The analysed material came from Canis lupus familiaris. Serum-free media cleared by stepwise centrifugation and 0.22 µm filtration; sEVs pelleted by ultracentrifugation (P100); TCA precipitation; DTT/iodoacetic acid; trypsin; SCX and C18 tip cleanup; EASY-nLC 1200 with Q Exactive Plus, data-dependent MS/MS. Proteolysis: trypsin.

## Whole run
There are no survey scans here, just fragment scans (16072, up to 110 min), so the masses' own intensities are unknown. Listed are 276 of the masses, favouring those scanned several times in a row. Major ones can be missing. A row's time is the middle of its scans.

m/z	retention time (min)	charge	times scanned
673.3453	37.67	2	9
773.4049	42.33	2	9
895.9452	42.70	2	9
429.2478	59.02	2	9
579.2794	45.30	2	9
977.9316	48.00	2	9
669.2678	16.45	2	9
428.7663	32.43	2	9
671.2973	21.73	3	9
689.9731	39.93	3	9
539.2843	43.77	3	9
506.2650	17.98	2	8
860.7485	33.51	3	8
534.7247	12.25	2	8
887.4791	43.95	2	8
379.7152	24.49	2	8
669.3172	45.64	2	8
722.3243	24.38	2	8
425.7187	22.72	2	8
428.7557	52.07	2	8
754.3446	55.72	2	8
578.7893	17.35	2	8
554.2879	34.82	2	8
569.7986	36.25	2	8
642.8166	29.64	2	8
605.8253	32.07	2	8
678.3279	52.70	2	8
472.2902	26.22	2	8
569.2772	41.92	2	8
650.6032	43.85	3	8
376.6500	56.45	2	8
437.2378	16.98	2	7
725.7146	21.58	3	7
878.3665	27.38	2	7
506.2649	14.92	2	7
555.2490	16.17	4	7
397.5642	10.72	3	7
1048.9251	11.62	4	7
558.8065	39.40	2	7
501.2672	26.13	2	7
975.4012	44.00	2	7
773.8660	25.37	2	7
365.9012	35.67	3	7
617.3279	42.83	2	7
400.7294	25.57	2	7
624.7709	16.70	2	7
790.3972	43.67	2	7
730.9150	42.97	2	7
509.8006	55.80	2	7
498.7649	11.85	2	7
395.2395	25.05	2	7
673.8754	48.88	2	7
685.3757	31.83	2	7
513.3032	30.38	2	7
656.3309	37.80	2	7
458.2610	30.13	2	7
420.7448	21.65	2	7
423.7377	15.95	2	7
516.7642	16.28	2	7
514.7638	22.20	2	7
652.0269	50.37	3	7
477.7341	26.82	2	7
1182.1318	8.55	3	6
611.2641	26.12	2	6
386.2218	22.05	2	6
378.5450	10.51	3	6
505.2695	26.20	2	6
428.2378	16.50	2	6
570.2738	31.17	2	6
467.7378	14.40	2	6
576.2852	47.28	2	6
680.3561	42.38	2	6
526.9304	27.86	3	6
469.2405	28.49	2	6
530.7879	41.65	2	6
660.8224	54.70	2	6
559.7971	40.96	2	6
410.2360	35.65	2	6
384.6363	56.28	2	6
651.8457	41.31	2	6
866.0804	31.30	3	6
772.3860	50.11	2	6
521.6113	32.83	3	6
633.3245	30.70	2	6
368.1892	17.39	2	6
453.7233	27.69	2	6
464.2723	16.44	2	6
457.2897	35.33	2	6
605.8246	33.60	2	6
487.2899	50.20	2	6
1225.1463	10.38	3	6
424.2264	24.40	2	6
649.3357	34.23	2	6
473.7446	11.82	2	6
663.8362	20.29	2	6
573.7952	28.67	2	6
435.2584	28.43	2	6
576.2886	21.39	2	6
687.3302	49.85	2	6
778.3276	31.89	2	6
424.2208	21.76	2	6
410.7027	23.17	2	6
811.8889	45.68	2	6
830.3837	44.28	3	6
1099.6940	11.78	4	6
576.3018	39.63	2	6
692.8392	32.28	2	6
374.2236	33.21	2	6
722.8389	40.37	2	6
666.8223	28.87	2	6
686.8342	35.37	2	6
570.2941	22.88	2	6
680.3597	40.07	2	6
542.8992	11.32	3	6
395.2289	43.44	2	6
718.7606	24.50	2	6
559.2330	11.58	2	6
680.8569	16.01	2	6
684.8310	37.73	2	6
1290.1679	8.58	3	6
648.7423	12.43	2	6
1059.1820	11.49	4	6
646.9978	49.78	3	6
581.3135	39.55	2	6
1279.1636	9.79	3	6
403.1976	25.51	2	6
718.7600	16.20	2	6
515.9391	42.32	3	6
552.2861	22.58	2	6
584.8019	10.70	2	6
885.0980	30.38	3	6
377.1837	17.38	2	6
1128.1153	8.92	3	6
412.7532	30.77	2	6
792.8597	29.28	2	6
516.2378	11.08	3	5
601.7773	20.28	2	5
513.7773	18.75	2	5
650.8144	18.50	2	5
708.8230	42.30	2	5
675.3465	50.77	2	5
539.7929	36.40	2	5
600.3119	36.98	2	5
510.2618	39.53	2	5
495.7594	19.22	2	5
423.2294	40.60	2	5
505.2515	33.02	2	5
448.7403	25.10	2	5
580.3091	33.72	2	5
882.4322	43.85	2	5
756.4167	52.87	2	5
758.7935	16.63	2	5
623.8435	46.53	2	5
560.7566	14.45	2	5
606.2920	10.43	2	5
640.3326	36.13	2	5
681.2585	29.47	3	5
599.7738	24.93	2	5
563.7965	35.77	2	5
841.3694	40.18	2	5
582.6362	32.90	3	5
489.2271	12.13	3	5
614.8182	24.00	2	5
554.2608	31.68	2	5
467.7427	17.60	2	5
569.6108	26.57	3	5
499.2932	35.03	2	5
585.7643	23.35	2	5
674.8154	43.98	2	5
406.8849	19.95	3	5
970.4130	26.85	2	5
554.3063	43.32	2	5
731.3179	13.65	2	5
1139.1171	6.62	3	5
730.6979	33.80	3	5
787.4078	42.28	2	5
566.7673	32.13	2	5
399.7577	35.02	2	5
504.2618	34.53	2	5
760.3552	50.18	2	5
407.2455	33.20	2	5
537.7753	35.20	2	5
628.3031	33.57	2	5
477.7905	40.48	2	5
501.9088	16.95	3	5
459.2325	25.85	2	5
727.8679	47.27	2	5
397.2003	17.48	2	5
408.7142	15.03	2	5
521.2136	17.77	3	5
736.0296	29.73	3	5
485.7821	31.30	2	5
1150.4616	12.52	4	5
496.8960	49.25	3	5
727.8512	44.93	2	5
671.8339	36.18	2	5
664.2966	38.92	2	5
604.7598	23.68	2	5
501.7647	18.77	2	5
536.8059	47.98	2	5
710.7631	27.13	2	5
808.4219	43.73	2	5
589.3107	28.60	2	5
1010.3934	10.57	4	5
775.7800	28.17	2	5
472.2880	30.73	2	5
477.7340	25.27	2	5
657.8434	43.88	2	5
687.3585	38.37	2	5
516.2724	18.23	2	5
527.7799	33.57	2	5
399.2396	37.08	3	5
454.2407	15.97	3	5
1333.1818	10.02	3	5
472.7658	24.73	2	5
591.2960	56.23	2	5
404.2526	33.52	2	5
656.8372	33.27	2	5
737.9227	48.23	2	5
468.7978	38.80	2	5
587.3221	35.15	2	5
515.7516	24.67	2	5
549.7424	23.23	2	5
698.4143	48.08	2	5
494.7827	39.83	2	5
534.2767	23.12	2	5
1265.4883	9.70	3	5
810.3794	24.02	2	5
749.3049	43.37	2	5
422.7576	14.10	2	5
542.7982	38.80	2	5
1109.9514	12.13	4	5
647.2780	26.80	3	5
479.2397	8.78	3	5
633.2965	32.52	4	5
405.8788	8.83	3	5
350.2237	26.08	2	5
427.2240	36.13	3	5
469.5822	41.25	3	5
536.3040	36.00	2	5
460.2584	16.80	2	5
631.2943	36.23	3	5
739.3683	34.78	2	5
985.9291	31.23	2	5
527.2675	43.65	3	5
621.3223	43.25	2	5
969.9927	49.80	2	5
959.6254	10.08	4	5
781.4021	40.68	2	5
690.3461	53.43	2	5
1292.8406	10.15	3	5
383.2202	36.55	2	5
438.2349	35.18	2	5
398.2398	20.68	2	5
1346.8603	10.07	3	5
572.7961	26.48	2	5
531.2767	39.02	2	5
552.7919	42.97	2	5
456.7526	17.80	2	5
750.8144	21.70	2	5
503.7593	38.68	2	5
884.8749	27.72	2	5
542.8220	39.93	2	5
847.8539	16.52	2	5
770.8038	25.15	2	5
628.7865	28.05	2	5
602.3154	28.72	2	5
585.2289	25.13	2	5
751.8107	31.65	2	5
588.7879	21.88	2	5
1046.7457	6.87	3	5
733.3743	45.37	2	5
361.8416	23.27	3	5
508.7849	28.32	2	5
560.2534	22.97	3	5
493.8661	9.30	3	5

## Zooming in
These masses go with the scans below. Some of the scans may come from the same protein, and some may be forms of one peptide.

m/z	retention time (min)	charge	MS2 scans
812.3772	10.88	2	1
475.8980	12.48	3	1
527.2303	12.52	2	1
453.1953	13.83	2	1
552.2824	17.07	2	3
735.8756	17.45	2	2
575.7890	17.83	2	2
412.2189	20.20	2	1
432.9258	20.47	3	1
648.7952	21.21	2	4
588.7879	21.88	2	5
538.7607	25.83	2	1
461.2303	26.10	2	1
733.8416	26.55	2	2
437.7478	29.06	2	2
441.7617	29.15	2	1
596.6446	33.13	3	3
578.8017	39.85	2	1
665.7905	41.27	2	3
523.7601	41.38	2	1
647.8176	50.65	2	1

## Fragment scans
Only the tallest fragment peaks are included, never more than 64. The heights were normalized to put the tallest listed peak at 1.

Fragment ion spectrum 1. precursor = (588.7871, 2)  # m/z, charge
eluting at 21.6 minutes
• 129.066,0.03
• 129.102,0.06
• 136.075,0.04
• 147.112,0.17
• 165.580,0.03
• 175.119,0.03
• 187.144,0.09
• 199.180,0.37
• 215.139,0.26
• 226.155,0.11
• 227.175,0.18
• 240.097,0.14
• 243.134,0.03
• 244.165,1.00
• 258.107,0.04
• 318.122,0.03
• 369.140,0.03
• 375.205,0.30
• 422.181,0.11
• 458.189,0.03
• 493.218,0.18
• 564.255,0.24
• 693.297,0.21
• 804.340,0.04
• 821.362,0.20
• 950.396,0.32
Likeliest peptide: LLEQEAASC(cam)R [confident]
Ions assigned:
  175.119 y1
  199.180 a2
  215.139 int(LE-28)
  227.175 b2
  240.097 int(EQ-18)
  243.134 int(LE)
  258.107 int(EQ)
  318.122 y2-17
  422.181 y3
  458.189 int(EQEA)
  493.218 y4
  564.255 y5
  693.297 y6
  821.362 y7
  950.396 y8

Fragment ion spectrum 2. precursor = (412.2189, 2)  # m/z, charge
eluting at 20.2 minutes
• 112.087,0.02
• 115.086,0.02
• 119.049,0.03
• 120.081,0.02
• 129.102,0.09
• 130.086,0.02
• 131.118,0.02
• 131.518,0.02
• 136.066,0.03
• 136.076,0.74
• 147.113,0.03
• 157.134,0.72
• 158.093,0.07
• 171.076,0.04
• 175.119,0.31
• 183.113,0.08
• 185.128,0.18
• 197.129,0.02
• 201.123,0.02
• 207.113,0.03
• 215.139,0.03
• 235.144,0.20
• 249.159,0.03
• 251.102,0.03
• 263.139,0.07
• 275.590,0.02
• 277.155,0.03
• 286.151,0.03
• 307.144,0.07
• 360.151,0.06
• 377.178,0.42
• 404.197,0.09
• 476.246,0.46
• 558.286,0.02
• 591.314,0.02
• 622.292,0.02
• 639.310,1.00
Likeliest peptide: ALYVSDR [fairly confident]
Ions assigned:
  112.087 R-17 immonium
  136.076 Y immonium
  157.134 a2
  158.093 y1-17
  175.119 y1
  185.128 b2
  235.144 int(YV-28)
  249.159 int(LY-28)
  263.139 int(YV)
  277.155 int(LY)
  360.151 y3-17
  377.178 y3
  476.246 y4
  639.310 y5

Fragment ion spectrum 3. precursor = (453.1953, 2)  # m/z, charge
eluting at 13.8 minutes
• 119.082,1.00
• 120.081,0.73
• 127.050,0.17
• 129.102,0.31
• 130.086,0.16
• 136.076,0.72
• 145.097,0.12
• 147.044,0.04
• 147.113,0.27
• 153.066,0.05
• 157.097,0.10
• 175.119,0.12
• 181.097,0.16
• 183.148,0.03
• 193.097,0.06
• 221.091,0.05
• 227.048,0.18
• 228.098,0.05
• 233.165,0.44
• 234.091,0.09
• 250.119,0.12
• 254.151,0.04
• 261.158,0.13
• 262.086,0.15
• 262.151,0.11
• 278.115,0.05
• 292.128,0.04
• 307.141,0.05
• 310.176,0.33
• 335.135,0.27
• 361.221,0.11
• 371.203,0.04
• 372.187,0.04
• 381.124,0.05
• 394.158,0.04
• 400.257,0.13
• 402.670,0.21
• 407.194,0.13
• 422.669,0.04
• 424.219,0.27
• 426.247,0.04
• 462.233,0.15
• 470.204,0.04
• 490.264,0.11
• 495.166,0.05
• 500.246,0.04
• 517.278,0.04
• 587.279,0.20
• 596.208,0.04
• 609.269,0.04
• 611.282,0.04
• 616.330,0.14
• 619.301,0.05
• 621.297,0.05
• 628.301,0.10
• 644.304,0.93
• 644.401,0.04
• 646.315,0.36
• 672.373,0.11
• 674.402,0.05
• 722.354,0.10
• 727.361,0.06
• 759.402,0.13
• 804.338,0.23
Likeliest peptide: TC(cam)GYNYK [confident]
Ions assigned:
  129.102 y1-18
  130.086 y1-17
  136.076 Y immonium
  147.113 y1
  234.091 a2
  262.086 b2
  310.176 y2
  335.135 int(GYN)
  381.124 int(C(cam)GY)
  394.158 y6-17^2
  402.670 y6^2
  407.194 y3-17
  424.219 y3
  495.166 int(C(cam)GYN)
  587.279 y4
  596.208 b5
  644.304 y5
  804.338 y6

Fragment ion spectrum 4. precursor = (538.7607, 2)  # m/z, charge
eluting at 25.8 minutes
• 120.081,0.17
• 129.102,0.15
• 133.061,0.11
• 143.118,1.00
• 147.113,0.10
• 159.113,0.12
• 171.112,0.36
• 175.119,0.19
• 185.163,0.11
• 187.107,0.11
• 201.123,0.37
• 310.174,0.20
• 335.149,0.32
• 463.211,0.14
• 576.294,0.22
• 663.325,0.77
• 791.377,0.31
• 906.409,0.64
Likeliest peptide: GLDQSLQC(cam)R [confident]
Ions assigned:
  143.118 a2
  171.112 b2
  175.119 y1
  201.123 int(SL)
  335.149 y2
  463.211 y3
  576.294 y4
  663.325 y5
  791.377 y6
  906.409 y7

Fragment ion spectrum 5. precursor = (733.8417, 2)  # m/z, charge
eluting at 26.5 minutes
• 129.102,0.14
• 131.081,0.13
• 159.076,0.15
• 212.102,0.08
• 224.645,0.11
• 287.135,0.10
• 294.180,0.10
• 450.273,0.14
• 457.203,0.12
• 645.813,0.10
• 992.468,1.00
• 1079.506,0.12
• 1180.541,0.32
Likeliest peptide: SAQTSPNSDEGVFK [fairly confident]
Ions assigned:
  129.102 y1-18
  131.081 a2
  159.076 b2
  212.102 int(PN)
  287.135 b3
  294.180 y2
  450.273 y4
  457.203 b5-18
  645.813 y12-18^2
  992.468 y9
  1079.506 y10
  1180.541 y11

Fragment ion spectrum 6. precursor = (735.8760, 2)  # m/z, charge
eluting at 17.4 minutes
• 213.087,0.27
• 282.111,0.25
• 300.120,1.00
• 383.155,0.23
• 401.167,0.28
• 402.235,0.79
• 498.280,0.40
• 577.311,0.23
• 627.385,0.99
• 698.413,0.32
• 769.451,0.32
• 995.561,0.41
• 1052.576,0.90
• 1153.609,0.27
Likeliest peptide: (ac)-STSTGPEAAPKPSAK [confident]
Ions assigned:
  213.087 b2-18
  300.120 b3-18
  401.167 b4-18
  402.235 y4
  498.280 y10^2
  577.311 y12^2
  627.385 y6
  698.413 y7
  769.451 y8
  995.561 y10
  1052.576 y11
  1153.609 y12

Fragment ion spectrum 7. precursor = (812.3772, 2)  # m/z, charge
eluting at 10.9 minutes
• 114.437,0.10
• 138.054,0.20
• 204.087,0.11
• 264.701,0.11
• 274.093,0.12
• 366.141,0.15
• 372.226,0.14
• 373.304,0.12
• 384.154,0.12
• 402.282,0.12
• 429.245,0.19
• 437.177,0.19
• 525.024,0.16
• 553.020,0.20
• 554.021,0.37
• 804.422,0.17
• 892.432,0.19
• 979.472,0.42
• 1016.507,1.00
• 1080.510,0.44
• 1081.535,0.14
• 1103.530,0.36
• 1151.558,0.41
Likeliest peptide: EGAGSAATSSSSTTGPAGK [fairly confident]
Ions assigned:
  372.226 y4
  384.154 b5-18
  429.245 y5
  892.432 y10
  979.472 y11
  1080.510 y12
  1151.558 y13

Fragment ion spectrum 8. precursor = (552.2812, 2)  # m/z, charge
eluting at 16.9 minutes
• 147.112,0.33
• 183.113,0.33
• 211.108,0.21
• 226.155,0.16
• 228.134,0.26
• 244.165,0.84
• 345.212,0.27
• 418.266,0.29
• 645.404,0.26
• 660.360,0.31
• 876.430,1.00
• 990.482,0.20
Likeliest peptide: LNSETDVTPK [confident]
Ions assigned:
  147.112 y1
  211.108 b2-17
  226.155 y2-18
  228.134 b2
  244.165 y2
  345.212 y3
  660.360 y6
  876.430 y8
  990.482 y9

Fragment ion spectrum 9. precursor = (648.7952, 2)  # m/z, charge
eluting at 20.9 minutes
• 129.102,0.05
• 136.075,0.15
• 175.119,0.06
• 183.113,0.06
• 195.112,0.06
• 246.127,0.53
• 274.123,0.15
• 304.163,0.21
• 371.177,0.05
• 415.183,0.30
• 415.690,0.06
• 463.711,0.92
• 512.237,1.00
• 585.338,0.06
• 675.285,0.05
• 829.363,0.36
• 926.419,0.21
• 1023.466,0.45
Likeliest peptide: C(cam)LPPPGPC(cam)EGGR [fairly confident]
Ions assigned:
  175.119 y1
  195.112 int(PP)
  246.127 a2
  274.123 b2
  371.177 b3
  415.183 y8^2
  463.711 y9^2
  512.237 y10^2
  675.285 y6
  829.363 y8
  926.419 y9
  1023.466 y10

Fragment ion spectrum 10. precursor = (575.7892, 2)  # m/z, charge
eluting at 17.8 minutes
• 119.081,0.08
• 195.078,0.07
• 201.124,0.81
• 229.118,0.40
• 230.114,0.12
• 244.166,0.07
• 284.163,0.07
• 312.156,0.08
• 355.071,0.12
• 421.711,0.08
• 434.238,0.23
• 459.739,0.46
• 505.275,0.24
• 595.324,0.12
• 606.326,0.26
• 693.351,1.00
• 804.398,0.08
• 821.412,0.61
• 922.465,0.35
Likeliest peptide: DLTQSTASTAR [confident]
Ions assigned:
  201.124 a2
  229.118 b2
  230.114 int(TQ)
  312.156 b3-18
  434.238 y4
  505.275 y5
  606.326 y6
  693.351 y7
  804.398 y8-17
  821.412 y8
  922.465 y9

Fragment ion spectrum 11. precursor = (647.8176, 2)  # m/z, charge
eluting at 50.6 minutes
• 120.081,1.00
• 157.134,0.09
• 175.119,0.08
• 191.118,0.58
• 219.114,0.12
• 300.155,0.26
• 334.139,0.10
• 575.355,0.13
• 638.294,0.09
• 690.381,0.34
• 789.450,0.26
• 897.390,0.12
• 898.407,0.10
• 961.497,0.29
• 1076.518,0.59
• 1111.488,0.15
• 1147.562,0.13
Likeliest peptide: FADGDVDTVLSR [confident]
Ions assigned:
  120.081 F immonium
  175.119 y1
  191.118 a2
  219.114 b2
  334.139 b3
  575.355 y5
  690.381 y6
  789.450 y7
  961.497 y9
  1076.518 y10
  1147.562 y11

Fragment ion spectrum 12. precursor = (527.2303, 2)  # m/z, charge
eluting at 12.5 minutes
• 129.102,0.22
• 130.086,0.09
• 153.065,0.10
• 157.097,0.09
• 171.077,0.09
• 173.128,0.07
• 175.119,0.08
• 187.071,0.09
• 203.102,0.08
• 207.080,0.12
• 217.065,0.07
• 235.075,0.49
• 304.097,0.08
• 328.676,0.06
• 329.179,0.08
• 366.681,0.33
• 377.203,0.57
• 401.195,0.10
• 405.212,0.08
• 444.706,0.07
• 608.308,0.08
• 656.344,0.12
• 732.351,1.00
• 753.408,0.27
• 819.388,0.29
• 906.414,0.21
Likeliest peptide: M(ox)SSPTETER [confident]
Ions assigned:
  171.077 b2-64
  175.119 y1
  207.080 a2
  217.065 b2-18
  235.075 b2
  304.097 b3-18
  366.681 y6^2
  401.195 y7-18^2
  405.212 y3
  444.706 y8-18^2
  732.351 y6
  819.388 y7
  906.414 y8

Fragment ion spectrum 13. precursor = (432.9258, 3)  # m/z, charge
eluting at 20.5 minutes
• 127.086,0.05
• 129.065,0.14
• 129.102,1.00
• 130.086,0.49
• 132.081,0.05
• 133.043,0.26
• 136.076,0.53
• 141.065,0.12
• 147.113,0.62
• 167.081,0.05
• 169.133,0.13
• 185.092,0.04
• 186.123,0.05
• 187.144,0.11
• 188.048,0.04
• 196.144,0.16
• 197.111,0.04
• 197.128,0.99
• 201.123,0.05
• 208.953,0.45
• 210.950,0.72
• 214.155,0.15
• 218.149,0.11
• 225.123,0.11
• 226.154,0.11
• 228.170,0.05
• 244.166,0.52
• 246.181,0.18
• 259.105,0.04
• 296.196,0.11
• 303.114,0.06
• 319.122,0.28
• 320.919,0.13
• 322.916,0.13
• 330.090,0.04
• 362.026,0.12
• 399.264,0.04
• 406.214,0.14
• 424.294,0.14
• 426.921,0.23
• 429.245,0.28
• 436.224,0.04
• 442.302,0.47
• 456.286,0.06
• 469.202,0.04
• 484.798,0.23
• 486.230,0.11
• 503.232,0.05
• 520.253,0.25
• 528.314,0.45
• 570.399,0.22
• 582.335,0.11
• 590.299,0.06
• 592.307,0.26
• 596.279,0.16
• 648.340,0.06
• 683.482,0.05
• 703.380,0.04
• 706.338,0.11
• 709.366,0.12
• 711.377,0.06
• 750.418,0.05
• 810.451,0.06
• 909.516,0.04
Likeliest peptide: QLSGNNIKPVVK [confident]
Ions assigned:
  129.102 y1-18
  130.086 y1-17
  147.113 y1
  214.155 a2
  225.123 b2-17
  228.170 y2-18
  246.181 y2
  259.105 int(SGN)
  296.196 int(PVV)
  399.264 y7^2
  424.294 y4-18
  426.921 parent-18^3
  442.302 y4
  456.286 y8^2
  484.798 y9^2
  528.314 y10^2
  570.399 y5
  596.279 b6-18
  683.482 y6
  709.366 b7-18
Likely co-fragmented peptide: LKSTC(cam)IYGGAPK [z=3] - y2 244.166, y5 429.245, b5 590.299, y6 592.307, b6 703.380

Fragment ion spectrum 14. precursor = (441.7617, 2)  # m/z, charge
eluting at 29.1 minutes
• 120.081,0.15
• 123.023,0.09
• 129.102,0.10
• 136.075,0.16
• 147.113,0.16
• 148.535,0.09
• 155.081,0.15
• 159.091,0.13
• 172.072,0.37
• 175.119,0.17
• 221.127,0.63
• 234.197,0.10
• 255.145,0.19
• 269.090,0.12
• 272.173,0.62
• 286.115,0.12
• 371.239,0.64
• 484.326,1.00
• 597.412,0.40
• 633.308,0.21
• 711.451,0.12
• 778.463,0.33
Likeliest peptide: NGNLLVPR [confident]
Ions assigned:
  172.072 b2
  175.119 y1
  255.145 y2-17
  269.090 b3-17
  272.173 y2
  286.115 b3
  371.239 y3
  484.326 y4
  597.412 y5
  711.451 y6

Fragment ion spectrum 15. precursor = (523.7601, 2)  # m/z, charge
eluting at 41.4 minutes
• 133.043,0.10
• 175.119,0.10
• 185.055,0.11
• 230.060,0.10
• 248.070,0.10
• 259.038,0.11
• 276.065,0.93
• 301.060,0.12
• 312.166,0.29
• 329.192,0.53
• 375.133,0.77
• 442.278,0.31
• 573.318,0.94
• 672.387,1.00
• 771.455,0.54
Likeliest peptide: C(cam)DVVMLPGR [confident]
Ions assigned:
  133.043 a1
  175.119 y1
  248.070 a2
  276.065 b2
  312.166 y3-17
  329.192 y3
  375.133 b3
  442.278 y4
  573.318 y5
  672.387 y6
  771.455 y7

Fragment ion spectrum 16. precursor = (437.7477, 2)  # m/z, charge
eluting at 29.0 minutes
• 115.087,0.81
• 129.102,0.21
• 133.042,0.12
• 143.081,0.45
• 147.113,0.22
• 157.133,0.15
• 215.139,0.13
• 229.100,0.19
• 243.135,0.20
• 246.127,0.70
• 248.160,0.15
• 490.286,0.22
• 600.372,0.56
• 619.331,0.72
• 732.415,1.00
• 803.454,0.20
Likeliest peptide: AALEELTK [confident]
Ions assigned:
  115.087 a2
  129.102 y1-18
  143.081 b2
  147.113 y1
  215.139 int(LT)
  243.135 int(LE)
  248.160 y2
  490.286 y4
  619.331 y5
  732.415 y6
  803.454 y7

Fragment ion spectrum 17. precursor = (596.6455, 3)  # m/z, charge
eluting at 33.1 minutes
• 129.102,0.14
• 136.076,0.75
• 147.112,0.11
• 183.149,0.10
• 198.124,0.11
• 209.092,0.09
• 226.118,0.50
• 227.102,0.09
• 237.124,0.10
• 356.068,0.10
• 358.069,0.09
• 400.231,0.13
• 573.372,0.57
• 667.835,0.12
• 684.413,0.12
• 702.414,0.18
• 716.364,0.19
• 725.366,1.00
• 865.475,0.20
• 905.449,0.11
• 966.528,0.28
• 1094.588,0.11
Likeliest peptide: LPQPEEGATYEGIQKK [fairly confident]
Ions assigned:
  129.102 y1-18
  136.076 Y immonium
  147.112 y1
  183.149 a2
  198.124 int(PQ-28)
  209.092 int(PE-18)
  226.118 int(PQ)
  227.102 int(PE)
  573.372 y5
  667.835 y12-18^2
  702.414 y6
  716.364 y13-18^2
  725.366 y13^2
  865.475 y7
  966.528 y8
  1094.588 y10

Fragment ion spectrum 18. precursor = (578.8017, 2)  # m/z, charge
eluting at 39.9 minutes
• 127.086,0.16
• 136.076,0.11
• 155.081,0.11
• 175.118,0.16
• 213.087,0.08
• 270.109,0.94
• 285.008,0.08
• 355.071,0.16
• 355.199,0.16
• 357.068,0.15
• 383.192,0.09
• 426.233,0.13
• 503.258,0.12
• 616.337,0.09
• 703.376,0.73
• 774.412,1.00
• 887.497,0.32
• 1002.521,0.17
Likeliest peptide: GPDLASLQAER [confident]
Ions assigned:
  127.086 a2
  155.081 b2
  175.118 y1
  213.087 int(PD)
  270.109 b3
  355.199 a4
  383.192 b4
  503.258 y4
  616.337 y5
  703.376 y6
  774.412 y7
  887.497 y8
  1002.521 y9

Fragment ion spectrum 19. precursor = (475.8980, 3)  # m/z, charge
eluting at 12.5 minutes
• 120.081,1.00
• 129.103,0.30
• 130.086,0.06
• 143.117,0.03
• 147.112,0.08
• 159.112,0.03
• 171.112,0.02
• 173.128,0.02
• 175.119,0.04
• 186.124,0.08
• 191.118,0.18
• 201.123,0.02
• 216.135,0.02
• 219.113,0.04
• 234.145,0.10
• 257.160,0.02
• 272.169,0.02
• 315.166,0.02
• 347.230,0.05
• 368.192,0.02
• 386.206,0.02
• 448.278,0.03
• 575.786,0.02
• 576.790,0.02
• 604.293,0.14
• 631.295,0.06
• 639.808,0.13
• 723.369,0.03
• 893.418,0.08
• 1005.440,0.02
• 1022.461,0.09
Likeliest peptide: FAGKEGNNC(cam)TLSK [confident]
Ions assigned:
  120.081 F immonium
  129.103 y1-18
  130.086 y1-17
  147.112 y1
  173.128 int(LS-28)
  186.124 int(GK)
  191.118 a2
  201.123 int(LS)
  216.135 y2-18
  219.113 b2
  234.145 y2
  257.160 int(AGK)
  315.166 int(GKE)
  347.230 y3
  386.206 int(AGKE)
  448.278 y4
  575.786 y10^2
  604.293 y11^2
  639.808 y12^2
  893.418 y8
  1005.440 y9-17
  1022.461 y9

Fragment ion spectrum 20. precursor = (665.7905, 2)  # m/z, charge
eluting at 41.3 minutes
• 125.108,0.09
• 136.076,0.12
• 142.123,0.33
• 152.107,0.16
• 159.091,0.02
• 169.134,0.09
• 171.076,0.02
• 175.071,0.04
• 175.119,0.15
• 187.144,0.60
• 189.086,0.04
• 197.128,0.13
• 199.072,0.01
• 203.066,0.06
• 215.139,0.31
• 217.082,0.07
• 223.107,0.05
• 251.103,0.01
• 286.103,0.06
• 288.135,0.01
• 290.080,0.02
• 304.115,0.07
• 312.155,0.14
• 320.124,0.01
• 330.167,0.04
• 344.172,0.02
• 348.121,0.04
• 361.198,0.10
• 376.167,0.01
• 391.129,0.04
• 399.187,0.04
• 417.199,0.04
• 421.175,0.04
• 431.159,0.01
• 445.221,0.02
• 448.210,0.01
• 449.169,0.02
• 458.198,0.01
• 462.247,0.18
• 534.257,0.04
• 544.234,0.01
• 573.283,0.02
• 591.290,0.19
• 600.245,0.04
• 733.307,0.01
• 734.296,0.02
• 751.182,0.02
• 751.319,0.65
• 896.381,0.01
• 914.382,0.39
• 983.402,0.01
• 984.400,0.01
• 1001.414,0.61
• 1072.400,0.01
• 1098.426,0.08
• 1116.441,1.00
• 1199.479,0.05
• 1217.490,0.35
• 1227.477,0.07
Likeliest peptide: LTDSYC(cam)ETWR [confident]
Ions assigned:
  136.076 Y immonium
  159.091 W immonium
  175.071 int(DS-28)
  175.119 y1
  187.144 a2
  189.086 int(TD-28)
  197.128 b2-18
  199.072 int(TD-18)
  203.066 int(DS)
  215.139 b2
  217.082 int(TD)
  223.107 int(SY-28)
  251.103 int(SY)
  286.103 int(TDS-18)
  288.135 int(TW)
  290.080 int(C(cam)E)
  304.115 int(TDS)
  312.155 b3-18
  330.167 b3
  344.172 y2-17
  361.198 y2
  376.167 y5^2
  391.129 int(C(cam)ET)
  399.187 b4-18
  417.199 b4
  445.221 y3-17
  462.247 y3
  573.283 y4-18
  591.290 y4
  600.245 y9-18^2
  733.307 y5-18
  734.296 y5-17
  751.319 y5
  896.381 y6-18
  914.382 y6
  983.402 y7-18
  984.400 y7-18 M+1
  1001.414 y7
  1098.426 y8-18
  1116.441 y8
  1199.479 y9-18
  1217.490 y9

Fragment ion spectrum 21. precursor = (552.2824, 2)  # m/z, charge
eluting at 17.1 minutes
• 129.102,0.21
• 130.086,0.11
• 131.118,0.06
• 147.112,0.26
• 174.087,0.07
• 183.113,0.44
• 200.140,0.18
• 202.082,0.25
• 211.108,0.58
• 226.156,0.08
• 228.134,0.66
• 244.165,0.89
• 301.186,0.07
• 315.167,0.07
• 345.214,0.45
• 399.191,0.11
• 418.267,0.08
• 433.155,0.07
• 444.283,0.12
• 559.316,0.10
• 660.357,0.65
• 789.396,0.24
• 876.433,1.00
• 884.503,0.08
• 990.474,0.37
The same precursor as scan 8 and at about the same time. Shared peaks include that scan's b2, y1, y2, y3, y6, y8 and y9.
Likeliest peptide: LNSETDVTPK [confident]
Ions assigned:
  129.102 y1-18
  130.086 y1-17
  147.112 y1
  174.087 int(NS-28)
  200.140 a2
  202.082 int(NS)
  211.108 b2-17
  226.156 y2-18
  228.134 b2
  244.165 y2
  315.167 b3
  345.214 y3
  433.155 int(SETD)
  444.283 y4
  559.316 y5
  660.357 y6
  789.396 y7
  876.433 y8
  990.474 y9

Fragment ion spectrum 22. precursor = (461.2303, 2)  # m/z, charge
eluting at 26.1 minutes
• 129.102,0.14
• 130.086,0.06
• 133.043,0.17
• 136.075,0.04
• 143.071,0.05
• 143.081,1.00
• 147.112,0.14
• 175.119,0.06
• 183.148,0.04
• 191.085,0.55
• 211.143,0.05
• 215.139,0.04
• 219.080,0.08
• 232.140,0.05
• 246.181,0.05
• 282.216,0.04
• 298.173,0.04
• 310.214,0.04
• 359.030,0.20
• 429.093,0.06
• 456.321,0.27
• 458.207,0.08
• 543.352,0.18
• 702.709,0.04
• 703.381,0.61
Likeliest peptide: SMC(cam)SPLVK [confident]
Ions assigned:
  129.102 y1-18
  130.086 y1-17
  133.043 C(cam) immonium
  147.112 y1
  183.148 int(PL-28)
  191.085 a2
  211.143 int(PL)
  219.080 b2
  246.181 y2
  310.214 int(PLV)
  456.321 y4
  458.207 int(C(cam)SPL)
  543.352 y5
  703.381 y6

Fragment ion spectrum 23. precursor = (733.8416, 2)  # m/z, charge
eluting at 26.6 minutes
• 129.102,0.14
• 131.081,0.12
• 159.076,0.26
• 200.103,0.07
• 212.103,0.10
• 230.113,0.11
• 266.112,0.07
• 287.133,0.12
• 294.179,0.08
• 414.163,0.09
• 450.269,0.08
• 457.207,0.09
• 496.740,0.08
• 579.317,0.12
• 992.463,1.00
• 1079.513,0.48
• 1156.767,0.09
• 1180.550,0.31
The same precursor as scan 5 and at about the same time. Shared peaks include that scan's b2, b3, y2, y4, y9, y10 and y11.
Likeliest peptide: SAQTSPNSDEGVFK [confident]
Ions assigned:
  129.102 y1-18
  131.081 a2
  159.076 b2
  200.103 int(AQ)
  212.103 int(PN)
  230.113 int(QT)
  287.133 b3
  294.179 y2
  414.163 int(PNSD)
  450.269 y4
  457.207 b5-18
  496.740 y9^2
  579.317 y5
  992.463 y9
  1079.513 y10
  1180.550 y11

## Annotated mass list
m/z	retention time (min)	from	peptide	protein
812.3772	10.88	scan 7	EGAGSAATSSSSTTGPAGK	EIF3H
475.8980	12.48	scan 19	FAGKEGNNC(cam)TLSK	Protein S100-A11 (A0A8C0MW56)
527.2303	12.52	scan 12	M(ox)SSPTETER	Protein S100-A11 (A0A8C0MW56)
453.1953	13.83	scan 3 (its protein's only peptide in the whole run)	TC(cam)GYNYK	TMC4 (rests on one peptide)
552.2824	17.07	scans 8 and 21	LNSETDVTPK	MYOF
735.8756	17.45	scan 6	(ac)-STSTGPEAAPKPSAK	Epidermal growth factor receptor kinase substrate 8-like protein 1 (A0A8C0LUN3)
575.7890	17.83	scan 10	DLTQSTASTAR	MYOF
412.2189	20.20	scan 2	ALYVSDR	ALDH1L1
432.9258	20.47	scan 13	QLSGNNIKPVVK	MYOF
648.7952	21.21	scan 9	C(cam)LPPPGPC(cam)EGGR	HTRA1
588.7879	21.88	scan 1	LLEQEAASC(cam)R	Collagen alpha-1(XVIII) chain (A0A8C0MMP1)
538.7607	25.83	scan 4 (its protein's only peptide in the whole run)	GLDQSLQC(cam)R	Urokinase plasminogen activator surface receptor (A0A8P0SAA6) (rests on one peptide)
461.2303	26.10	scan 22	SMC(cam)SPLVK	MYOF
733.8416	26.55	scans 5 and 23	SAQTSPNSDEGVFK	DCDC2
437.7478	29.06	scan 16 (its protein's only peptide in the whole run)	AALEELTK	SUGT1 (rests on one peptide)
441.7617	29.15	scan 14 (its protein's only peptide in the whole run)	NGNLLVPR	ATP6AP1 (rests on one peptide)
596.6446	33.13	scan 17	LPQPEEGATYEGIQKK	ALDH1L1
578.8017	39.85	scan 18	GPDLASLQAER	Epidermal growth factor receptor kinase substrate 8-like protein 1 (A0A8C0LUN3)
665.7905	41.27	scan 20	LTDSYC(cam)ETWR	Collagen alpha-1(XVIII) chain (A0A8C0MMP1)
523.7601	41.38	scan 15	C(cam)DVVMLPGR	Epidermal growth factor receptor kinase substrate 8-like protein 1 (A0A8C0LUN3)
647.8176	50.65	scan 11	FADGDVDTVLSR	ALDH1L1

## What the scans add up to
- Scans 1 and 20: 2 peptides of Collagen alpha-1(XVIII) chain (A0A8C0MMP1). These scans cover residues 1664-1673 and 1691-1700 of its 1718 residues.
- Scans 2, 11 and 17: 3 peptides of 10-formyltetrahydrofolate dehydrogenase (ALDH1L1, A0A8P0T7C5). These scans cover residues 201-216, 825-836 and 856-862 of its 912 residues.
- Scans 6, 15 and 18: 3 peptides of Epidermal growth factor receptor kinase substrate 8-like protein 1 (A0A8C0LUN3). These scans cover residues 2-16, 107-115 and 244-254 of its 731 residues.
- Scans 8, 10, 13, 21 and 22: 4 peptides of Myoferlin (MYOF, A0A8C0N0J5). These scans cover residues 210-221, 1017-1027 and 1217-1234 of its 2067 residues.
- Scans 12 and 19: 2 peptides of Protein S100-A11 (A0A8C0MW56). These scans cover residues 260-268 and 280-292 of its 359 residues.